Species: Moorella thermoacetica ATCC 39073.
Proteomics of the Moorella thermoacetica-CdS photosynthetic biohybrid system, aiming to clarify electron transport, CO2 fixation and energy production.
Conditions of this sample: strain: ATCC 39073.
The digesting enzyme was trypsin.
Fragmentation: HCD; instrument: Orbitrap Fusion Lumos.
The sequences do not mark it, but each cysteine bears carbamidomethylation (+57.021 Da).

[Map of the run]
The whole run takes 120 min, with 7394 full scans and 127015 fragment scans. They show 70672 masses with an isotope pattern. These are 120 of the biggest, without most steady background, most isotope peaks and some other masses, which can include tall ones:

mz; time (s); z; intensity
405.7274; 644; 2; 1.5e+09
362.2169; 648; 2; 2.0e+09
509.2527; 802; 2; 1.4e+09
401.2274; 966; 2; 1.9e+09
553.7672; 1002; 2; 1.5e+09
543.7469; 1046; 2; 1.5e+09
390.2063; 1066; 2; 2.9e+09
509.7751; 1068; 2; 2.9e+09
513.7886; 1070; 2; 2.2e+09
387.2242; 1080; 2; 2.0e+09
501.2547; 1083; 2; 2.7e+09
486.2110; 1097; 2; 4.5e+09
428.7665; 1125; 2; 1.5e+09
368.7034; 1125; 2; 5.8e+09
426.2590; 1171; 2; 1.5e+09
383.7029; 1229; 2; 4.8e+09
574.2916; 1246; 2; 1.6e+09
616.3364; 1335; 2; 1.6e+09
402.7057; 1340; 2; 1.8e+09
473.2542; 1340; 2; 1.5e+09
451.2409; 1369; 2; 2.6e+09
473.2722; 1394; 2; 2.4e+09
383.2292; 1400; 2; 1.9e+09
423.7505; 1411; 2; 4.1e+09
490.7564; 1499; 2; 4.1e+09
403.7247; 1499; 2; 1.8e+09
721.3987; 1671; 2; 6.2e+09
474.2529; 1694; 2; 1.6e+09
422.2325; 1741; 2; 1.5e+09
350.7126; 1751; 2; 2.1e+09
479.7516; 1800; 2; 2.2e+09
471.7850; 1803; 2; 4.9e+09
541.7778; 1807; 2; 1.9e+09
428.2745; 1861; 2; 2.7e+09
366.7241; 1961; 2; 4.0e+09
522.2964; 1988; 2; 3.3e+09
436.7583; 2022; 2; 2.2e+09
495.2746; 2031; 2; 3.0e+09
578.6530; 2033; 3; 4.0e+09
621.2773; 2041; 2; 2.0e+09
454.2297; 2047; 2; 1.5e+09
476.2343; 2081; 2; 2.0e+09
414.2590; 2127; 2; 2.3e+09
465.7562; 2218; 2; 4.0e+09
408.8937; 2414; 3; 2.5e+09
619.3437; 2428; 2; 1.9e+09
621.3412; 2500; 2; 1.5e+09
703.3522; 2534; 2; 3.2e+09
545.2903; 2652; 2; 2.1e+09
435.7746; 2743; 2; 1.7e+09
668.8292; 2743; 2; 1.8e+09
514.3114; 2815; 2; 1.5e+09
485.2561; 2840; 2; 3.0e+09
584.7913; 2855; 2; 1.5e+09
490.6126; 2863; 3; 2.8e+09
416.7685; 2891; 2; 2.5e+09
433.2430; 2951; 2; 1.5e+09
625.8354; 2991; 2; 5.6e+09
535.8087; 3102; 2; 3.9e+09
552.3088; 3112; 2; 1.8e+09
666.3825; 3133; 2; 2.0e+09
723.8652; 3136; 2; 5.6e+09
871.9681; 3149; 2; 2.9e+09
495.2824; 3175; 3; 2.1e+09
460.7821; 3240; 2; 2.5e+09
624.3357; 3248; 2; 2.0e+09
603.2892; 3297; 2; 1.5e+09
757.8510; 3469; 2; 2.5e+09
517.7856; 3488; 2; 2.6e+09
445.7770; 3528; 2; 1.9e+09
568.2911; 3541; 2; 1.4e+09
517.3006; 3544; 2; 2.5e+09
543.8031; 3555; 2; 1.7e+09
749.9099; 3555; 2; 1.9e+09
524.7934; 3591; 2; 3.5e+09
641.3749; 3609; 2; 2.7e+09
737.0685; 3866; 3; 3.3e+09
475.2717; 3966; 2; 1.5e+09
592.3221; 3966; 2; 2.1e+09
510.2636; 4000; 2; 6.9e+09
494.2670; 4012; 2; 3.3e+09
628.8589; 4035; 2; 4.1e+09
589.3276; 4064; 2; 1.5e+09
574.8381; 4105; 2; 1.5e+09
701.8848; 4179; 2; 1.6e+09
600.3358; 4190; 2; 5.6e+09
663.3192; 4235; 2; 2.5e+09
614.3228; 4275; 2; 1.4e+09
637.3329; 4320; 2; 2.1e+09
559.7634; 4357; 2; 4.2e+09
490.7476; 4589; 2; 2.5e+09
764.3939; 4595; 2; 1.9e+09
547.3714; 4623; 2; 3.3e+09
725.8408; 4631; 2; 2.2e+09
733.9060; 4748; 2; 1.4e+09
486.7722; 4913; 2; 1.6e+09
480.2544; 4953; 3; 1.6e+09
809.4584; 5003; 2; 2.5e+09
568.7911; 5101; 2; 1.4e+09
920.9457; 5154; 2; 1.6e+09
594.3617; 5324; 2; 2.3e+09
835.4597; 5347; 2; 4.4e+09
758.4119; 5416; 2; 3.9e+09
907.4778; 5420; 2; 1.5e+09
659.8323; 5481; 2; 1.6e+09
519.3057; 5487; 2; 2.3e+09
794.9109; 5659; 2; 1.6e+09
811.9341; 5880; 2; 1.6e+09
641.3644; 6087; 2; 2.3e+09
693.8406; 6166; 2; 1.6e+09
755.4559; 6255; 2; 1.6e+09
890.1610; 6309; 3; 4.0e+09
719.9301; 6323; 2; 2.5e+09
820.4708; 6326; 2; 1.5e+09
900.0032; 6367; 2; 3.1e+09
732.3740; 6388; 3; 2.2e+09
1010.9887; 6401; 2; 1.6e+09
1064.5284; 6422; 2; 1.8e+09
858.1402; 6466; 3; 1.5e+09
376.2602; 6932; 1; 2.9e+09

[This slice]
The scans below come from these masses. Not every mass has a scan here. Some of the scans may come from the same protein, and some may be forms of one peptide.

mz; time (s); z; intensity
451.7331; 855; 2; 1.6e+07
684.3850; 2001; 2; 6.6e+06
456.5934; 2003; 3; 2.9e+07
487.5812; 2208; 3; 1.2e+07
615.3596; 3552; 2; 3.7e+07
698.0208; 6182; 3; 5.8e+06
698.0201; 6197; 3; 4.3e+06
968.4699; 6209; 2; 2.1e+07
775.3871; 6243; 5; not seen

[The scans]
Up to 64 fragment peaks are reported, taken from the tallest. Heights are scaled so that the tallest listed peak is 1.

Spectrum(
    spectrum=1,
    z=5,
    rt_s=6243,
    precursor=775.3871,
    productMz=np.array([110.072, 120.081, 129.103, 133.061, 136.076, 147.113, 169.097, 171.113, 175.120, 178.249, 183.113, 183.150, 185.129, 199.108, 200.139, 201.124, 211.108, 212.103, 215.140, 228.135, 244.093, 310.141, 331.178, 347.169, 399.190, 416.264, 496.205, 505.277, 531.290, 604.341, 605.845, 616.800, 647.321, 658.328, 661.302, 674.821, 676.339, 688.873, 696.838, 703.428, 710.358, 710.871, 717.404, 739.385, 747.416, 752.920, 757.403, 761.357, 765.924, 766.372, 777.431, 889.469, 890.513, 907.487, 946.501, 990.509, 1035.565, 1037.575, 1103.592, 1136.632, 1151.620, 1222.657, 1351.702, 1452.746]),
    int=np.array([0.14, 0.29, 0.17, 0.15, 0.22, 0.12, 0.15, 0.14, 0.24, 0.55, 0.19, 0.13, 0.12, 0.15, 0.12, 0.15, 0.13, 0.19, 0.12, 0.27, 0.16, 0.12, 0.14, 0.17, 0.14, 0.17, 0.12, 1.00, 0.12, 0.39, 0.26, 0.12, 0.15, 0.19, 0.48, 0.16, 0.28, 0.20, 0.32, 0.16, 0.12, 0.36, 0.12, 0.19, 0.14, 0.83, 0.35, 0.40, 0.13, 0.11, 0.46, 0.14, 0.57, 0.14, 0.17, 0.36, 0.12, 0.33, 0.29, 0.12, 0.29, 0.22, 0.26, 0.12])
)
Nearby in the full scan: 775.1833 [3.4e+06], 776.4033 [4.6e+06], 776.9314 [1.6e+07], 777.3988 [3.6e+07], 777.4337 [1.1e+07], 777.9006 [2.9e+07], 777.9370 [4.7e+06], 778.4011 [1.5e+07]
Peptide candidates:
- LNEDLTEAIALGHDLGHTPFGHSGEEALNEVVPGGFK isolated at M+2: low, 60%
- none of these: low, 40%
Source protein: Deoxyguanosinetriphosphate triphosphohydrolase-like protein (Moth_0622, Q2RKT7), if the peptide is right
Ion assignments: 505.277 (y5), 604.341 (y6), 120.081 (immonium F), 228.135 (b2), 212.103 (int PGG), 129.103 (y1-H2O), 946.501 (y9), 110.072 (immonium H), 211.108 (b2-NH3), 147.113 (y1), 200.139 (a2)

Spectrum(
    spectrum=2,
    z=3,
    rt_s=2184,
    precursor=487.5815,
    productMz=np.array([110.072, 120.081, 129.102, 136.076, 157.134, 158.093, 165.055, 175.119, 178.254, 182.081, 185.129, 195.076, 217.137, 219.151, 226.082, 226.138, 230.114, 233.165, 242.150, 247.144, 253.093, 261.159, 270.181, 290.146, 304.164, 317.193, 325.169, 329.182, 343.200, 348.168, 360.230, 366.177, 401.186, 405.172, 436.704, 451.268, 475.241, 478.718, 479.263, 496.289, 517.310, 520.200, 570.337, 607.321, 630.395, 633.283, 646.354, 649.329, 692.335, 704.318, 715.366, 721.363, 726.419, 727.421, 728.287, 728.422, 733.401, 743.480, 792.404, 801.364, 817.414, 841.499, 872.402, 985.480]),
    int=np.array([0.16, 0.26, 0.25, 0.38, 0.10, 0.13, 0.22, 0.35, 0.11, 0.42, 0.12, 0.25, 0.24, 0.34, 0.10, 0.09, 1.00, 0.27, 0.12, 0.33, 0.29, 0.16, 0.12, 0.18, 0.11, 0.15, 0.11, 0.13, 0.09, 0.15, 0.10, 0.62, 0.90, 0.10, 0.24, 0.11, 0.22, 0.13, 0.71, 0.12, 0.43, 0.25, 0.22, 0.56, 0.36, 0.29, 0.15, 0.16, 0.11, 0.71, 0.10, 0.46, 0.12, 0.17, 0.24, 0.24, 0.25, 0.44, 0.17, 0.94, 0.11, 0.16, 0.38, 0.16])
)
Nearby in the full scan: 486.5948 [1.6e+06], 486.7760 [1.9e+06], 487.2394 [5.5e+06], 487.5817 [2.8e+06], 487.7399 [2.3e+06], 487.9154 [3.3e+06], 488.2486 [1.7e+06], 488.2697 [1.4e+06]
Peptide candidates:
- TQVFIAPGGDHYR: high, 99%
Source protein: Deoxyguanosinetriphosphate triphosphohydrolase-like protein (Moth_0622, Q2RKT7)
Ion assignments: 230.114 (b2), 801.364 (y7), 401.186 (y7++), 704.318 (y6), 136.076 (immonium Y), 872.402 (y8), 175.119 (y1), 120.081 (immonium F), 436.704 (y8++), 475.241 (y3), 985.480 (y9), 110.072 (immonium H), 158.093 (y1-NH3), 329.182 (b3), 360.230 (int VFI)
Likely interfering peptide: TQIIAASIR, charge 2, m/z 486.80; its peaks: 343.200 (b3), 517.310 (y5), 630.395 (y6), 743.480 (y7)

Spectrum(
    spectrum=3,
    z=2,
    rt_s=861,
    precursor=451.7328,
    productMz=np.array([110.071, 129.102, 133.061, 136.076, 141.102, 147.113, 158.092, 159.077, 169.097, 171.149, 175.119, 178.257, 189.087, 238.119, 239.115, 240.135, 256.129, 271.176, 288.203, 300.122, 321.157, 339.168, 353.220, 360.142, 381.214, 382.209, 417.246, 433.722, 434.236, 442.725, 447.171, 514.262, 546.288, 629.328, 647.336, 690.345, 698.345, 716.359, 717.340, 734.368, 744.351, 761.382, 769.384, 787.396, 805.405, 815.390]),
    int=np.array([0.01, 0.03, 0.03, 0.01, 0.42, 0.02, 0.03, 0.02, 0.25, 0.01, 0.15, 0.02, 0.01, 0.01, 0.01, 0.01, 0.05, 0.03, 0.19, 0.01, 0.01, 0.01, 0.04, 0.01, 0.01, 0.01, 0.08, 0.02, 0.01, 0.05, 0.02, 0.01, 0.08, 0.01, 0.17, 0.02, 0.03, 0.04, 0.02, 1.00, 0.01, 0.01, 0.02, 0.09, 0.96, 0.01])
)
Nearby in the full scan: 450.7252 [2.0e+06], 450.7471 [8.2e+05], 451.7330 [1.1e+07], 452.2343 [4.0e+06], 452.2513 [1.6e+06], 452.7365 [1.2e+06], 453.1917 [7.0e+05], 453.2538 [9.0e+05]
Peptide candidates:
- PASTEELR: high, 99%
Source protein: N-acetyl-gamma-glutamyl-phosphate reductase (argC, Q2RG62)
Ion assignments: 734.368 (y6), 805.405 (y7), 141.102 (a2), 169.097 (b2), 288.203 (y2), 647.336 (y5), 175.119 (y1), 787.396 (y7-H2O), 546.288 (y4), 417.246 (y3), 442.725 (parent-H2O++), 256.129 (b3), 716.359 (y6-H2O), 271.176 (y2-NH3), 158.092 (y1-NH3), 447.171 (int STEE), 717.340 (y6-NH3), 159.077 (int AS), 189.087 (int ST), 238.119 (b3-H2O), 339.168 (b4-H2O), 629.328 (y5-H2O), 360.142 (int TEE)

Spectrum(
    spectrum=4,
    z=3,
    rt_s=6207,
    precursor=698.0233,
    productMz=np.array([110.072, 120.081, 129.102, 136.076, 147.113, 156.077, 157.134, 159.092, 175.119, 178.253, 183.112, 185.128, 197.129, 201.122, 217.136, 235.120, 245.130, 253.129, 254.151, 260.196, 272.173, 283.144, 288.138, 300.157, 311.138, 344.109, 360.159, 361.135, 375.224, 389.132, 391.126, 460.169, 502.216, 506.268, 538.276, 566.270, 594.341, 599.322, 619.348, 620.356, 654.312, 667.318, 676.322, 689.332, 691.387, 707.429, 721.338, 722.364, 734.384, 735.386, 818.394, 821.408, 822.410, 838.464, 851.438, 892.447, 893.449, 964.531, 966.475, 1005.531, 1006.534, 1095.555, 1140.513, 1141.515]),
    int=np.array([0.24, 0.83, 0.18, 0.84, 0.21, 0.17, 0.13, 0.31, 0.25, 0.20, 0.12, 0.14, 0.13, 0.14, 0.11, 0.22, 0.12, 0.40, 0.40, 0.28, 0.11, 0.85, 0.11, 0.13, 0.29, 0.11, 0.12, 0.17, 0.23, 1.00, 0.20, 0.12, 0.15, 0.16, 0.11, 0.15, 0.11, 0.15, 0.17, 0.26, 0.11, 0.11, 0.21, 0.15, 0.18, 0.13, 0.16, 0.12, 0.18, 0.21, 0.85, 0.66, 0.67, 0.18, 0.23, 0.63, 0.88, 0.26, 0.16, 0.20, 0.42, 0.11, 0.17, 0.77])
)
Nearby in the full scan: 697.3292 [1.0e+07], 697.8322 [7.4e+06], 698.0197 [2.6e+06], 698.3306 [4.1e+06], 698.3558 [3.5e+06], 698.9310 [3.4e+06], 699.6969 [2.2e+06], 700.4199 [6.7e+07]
Peptide candidates:
- FYAGEPFVHLLPPGQWPH: medium, 65%
- none of these: very low, 35%
Source protein: N-acetyl-gamma-glutamyl-phosphate reductase (argC, Q2RG62), if the peptide is right
Ion assignments: 283.144 (a2), 818.394 (y7), 136.076 (immonium Y), 120.081 (immonium F), 253.129 (y2), 159.092 (immonium W), 311.138 (b2), 110.072 (immonium H), 235.120 (y2-H2O), 156.077 (y1), 721.338 (y6), 566.270 (int PPGQW), 707.429 (int PFVHLL), 594.341 (int PFVHL)

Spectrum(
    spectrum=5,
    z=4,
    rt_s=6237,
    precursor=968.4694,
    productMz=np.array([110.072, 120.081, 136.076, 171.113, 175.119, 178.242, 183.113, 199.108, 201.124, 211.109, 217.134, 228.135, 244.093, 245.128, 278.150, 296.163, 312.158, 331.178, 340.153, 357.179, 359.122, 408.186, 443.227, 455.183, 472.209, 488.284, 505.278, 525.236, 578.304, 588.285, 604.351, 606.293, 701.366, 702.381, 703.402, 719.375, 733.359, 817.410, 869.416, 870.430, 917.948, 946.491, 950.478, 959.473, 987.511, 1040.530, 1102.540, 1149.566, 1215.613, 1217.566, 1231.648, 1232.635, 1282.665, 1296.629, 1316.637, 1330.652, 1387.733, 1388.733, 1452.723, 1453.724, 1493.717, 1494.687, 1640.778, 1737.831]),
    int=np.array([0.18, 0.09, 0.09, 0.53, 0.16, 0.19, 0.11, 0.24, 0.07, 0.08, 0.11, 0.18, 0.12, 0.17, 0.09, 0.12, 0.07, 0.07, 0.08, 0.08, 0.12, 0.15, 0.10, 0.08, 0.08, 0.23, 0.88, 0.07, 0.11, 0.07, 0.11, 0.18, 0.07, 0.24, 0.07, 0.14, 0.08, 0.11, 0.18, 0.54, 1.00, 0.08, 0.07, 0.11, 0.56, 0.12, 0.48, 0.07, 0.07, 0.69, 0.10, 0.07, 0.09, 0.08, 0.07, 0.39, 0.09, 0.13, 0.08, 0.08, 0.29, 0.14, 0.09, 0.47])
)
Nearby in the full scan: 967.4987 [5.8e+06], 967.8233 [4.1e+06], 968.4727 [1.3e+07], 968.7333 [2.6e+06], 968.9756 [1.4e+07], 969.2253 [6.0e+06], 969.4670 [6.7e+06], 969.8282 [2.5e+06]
Peptide candidates:
- LNEDLTEAIALGHDLGHTPFGHSGEEALNEVVPGGFK: low, 60%
- none of these: low, 40%
Source protein: Deoxyguanosinetriphosphate triphosphohydrolase-like protein (Moth_0622, Q2RKT7), if the peptide is right
Ion assignments: 505.278 (y5), 110.072 (immonium H), 228.135 (b2), 1388.733 (y13), 604.351 (y6), 120.081 (immonium F), 211.109 (b2-NH3), 946.491 (y9), 455.183 (b4-NH3), 357.179 (b3), 340.153 (b3-NH3), 472.209 (b4), 703.402 (y7)

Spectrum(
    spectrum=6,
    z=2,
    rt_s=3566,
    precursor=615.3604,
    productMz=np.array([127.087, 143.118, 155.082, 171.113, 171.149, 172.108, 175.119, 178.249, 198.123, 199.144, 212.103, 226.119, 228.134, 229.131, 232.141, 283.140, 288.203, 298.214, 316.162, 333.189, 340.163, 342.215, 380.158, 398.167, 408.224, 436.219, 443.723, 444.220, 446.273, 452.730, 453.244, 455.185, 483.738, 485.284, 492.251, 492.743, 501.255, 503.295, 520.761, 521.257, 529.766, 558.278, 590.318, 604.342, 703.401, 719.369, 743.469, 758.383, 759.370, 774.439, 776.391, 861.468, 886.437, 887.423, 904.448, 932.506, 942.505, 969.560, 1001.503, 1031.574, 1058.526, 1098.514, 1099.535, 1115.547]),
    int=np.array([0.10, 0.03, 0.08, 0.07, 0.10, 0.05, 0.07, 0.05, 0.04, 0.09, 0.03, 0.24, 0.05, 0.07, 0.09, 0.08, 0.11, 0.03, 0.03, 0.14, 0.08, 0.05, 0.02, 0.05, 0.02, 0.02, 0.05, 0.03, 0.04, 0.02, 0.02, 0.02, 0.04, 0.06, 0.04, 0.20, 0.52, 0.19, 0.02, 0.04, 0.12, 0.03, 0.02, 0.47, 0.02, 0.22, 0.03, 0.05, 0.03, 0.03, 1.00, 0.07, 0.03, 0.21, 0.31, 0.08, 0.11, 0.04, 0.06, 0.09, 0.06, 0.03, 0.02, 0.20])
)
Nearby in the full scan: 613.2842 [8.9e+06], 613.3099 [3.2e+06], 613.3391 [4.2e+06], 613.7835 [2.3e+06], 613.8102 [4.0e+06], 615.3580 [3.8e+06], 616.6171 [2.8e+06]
Peptide candidates:
- VVVASAIDNLTK: fairly high, 90%
Source protein: N-acetyl-gamma-glutamyl-phosphate reductase (argC, Q2RG62)
Ion assignments: 171.149 (a2), 1031.574 (y10), 199.144 (b2), 932.506 (y9), 861.468 (y8), 774.439 (y7), 298.214 (b3), 590.318 (y5), 703.401 (y6)

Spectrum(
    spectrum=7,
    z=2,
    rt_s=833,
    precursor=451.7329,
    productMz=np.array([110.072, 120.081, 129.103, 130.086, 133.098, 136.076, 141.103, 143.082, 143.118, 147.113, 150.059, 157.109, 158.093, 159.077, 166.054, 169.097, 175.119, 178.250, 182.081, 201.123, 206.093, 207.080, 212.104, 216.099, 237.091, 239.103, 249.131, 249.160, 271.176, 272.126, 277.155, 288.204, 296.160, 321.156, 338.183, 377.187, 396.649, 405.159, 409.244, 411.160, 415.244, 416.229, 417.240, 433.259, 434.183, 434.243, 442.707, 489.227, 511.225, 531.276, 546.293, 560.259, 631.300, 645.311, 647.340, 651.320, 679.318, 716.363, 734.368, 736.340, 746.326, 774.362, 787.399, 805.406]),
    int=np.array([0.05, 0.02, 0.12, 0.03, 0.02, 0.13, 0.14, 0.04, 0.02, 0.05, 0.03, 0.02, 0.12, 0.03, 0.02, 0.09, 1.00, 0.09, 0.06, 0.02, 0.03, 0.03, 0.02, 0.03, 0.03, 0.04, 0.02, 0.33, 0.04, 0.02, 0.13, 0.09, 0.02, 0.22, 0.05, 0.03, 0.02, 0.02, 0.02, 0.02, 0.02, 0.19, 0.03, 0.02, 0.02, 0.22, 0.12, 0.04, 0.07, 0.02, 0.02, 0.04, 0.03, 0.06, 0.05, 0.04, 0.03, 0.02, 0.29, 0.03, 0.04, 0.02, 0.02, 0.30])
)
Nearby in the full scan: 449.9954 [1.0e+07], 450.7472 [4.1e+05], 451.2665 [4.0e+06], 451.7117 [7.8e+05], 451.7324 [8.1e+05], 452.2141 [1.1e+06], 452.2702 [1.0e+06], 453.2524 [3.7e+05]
Same precursor as scan 3 and at about the same time. Shared peaks include that scan's b2, y1, y2, y4, y5, y6 and y7.
Peptide candidates:
- PASTEELR: high, 99%
Source protein: N-acetyl-gamma-glutamyl-phosphate reductase (argC, Q2RG62)
Ion assignments: 175.119 (y1), 805.406 (y7), 734.368 (y6), 141.103 (a2), 158.093 (y1-NH3), 169.097 (b2), 288.204 (y2), 647.340 (y5), 271.176 (y2-NH3), 159.077 (int AS), 787.399 (y7-H2O), 546.293 (y4), 157.109 (y1-H2O), 716.363 (y6-H2O)

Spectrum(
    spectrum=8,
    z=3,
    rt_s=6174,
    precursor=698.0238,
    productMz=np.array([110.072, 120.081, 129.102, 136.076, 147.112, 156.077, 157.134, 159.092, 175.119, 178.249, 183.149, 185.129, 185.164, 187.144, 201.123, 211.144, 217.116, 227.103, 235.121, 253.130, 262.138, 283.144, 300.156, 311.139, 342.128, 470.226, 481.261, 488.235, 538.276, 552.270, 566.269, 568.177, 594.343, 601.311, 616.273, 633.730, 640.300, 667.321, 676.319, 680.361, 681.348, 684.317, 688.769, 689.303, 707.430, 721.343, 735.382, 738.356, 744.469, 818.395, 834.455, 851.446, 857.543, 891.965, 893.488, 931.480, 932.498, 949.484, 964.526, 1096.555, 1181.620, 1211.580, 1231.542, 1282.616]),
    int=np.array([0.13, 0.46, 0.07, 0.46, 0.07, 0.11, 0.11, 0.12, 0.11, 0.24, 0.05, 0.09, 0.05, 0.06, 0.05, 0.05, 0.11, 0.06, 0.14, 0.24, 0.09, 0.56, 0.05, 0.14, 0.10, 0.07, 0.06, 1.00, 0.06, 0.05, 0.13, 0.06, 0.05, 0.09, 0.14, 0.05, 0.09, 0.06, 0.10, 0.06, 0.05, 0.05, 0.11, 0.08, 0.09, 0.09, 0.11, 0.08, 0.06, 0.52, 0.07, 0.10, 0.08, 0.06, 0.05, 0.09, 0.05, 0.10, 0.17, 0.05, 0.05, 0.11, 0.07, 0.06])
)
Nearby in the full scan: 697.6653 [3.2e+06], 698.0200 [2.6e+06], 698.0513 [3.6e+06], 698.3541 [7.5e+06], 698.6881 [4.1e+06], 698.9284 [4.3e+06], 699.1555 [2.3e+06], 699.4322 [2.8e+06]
Peptide candidates:
- FYAGEPFVHLLPPGQWPH: fairly high, 90%
Source protein: N-acetyl-gamma-glutamyl-phosphate reductase (argC, Q2RG62)
Ion assignments: 283.144 (a2), 818.395 (y7), 136.076 (immonium Y), 120.081 (immonium F), 253.130 (y2), 311.139 (b2), 235.121 (y2-H2O), 110.072 (immonium H), 159.092 (immonium W), 156.077 (y1), 721.343 (y6), 707.430 (int PFVHLL), 931.480 (y8), 1181.620 (y10), 594.343 (int PFVHL)

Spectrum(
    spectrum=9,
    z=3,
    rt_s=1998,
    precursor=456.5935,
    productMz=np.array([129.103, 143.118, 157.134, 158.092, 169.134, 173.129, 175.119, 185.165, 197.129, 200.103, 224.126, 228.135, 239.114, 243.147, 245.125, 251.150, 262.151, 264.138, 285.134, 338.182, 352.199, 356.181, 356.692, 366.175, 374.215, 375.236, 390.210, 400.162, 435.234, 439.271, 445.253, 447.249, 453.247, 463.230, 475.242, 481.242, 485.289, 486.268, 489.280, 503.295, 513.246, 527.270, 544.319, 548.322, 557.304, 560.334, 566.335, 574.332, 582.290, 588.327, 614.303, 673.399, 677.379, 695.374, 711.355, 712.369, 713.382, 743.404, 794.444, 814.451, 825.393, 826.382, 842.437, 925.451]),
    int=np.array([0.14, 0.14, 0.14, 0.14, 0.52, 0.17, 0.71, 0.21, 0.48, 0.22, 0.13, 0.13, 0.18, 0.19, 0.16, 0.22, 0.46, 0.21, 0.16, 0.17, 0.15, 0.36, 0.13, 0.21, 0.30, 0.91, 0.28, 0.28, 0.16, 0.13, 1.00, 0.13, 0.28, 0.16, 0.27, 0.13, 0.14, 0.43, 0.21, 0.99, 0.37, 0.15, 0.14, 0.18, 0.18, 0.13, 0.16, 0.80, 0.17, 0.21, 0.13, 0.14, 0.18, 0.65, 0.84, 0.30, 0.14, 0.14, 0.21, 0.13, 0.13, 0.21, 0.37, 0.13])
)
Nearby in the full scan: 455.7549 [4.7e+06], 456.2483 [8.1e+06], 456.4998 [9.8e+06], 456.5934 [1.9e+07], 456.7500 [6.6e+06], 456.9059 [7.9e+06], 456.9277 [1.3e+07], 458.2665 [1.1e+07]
Peptide candidates:
- LTHTLEVAQISR: high, 99%
Source protein: Deoxyguanosinetriphosphate triphosphohydrolase-like protein (Moth_0622, Q2RKT7)
Ion assignments: 503.295 (y4), 375.236 (y3), 574.332 (y5), 175.119 (y1), 695.374 (b6), 197.129 (b2-H2O), 262.151 (y2), 486.268 (y4-NH3), 453.247 (b4), 200.103 (int AQ), 588.327 (b11-H2O++), 794.444 (b7), 243.147 (y4-H2O++), 548.322 (b5-H2O), 557.304 (y5-NH3), 239.114 (int TH), 435.234 (b4-H2O), 566.335 (b5), 245.125 (y2-NH3), 352.199 (b3), 485.289 (y4-H2O), 158.092 (y1-NH3), 673.399 (y6), 481.242 (int HTLE)
Likely interfering peptide: HLSHLPVIVDPSHGTGR, charge 4, m/z 456.25; its peaks: 251.150 (b2), 338.182 (b3), 390.210 (y4), 475.242 (b4), 527.270 (y5), 614.303 (y6), 711.355 (y7), 826.382 (y8), 925.451 (y9)

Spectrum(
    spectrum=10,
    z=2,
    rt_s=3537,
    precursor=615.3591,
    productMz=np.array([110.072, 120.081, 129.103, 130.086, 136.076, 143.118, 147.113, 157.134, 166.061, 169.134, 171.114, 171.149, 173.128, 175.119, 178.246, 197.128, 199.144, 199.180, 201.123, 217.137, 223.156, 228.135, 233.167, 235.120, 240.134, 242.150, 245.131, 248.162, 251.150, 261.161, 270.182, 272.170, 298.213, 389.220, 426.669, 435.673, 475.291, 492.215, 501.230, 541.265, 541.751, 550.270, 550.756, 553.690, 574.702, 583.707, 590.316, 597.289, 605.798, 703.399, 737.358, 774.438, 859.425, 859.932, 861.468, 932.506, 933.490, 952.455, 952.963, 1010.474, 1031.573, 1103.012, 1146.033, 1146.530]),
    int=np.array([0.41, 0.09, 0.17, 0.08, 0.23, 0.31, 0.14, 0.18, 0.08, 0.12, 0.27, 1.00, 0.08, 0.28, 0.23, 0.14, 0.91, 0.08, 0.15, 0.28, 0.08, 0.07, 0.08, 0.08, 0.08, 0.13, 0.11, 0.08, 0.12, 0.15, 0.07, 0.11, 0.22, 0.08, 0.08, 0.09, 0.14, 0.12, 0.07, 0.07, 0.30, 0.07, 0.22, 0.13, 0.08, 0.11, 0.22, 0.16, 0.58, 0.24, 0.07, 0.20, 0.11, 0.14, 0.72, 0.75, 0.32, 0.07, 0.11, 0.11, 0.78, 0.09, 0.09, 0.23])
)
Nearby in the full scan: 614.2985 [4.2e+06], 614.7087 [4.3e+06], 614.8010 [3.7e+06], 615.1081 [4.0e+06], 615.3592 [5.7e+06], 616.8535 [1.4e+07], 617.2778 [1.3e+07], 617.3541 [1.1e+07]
The same precursor as scan 6 and at about the same time. Recurring here: that scan's b2, b3, y5, y6, y7, y8, y9 and y10.
Peptide candidates:
- VVVASAIDNLTK: high, 99%
Source protein: N-acetyl-gamma-glutamyl-phosphate reductase (argC, Q2RG62)
Ion assignments: 171.149 (a2), 199.144 (b2), 1031.573 (y10), 932.506 (y9), 861.468 (y8), 143.118 (int VA-CO), 171.114 (int VA), 703.399 (y6), 298.213 (b3), 590.316 (y5), 774.438 (y7), 129.103 (y1-H2O), 475.291 (y4), 147.113 (y1), 130.086 (y1-NH3), 248.162 (y2), 270.182 (int VVA), 228.135 (int NL)

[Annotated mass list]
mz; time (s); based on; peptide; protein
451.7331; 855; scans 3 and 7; PASTEELR; argC
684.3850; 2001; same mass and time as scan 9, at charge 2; LTHTLEVAQISR; Deoxyguanosinetriphosphate triphosphohydrolase-like protein (Q2RKT7)
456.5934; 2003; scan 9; LTHTLEVAQISR; Deoxyguanosinetriphosphate triphosphohydrolase-like protein (Q2RKT7)
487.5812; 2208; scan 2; TQVFIAPGGDHYR; Deoxyguanosinetriphosphate triphosphohydrolase-like protein (Q2RKT7)
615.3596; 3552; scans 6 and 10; VVVASAIDNLTK; argC
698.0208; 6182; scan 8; FYAGEPFVHLLPPGQWPH; argC
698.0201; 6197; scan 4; FYAGEPFVHLLPPGQWPH (uncertain); argC, if the peptide is right
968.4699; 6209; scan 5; LNEDLTEAIALGHDLGHTPFGHSGEEALNEVVPGGFK (uncertain); Deoxyguanosinetriphosphate triphosphohydrolase-like protein (Q2RKT7), if the peptide is right
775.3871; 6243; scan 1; LNEDLTEAIALGHDLGHTPFGHSGEEALNEVVPGGFK isolated at M+2 (uncertain); Deoxyguanosinetriphosphate triphosphohydrolase-like protein (Q2RKT7), if the peptide is right

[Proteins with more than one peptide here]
- Scans 2 and 9: 2 peptides of Deoxyguanosinetriphosphate triphosphohydrolase-like protein (Moth_0622, Q2RKT7). These scans cover residues 61-73 and 76-87 of its 329 residues. Scans 1 and 5 may belong here too.
- Scans 3, 6, 7, 8 and 10: 3 peptides of N-acetyl-gamma-glutamyl-phosphate reductase (argC, Q2RG62). These scans cover residues 253-260, 266-283 and 306-317 of its 346 residues. Scan 4 may belong here too.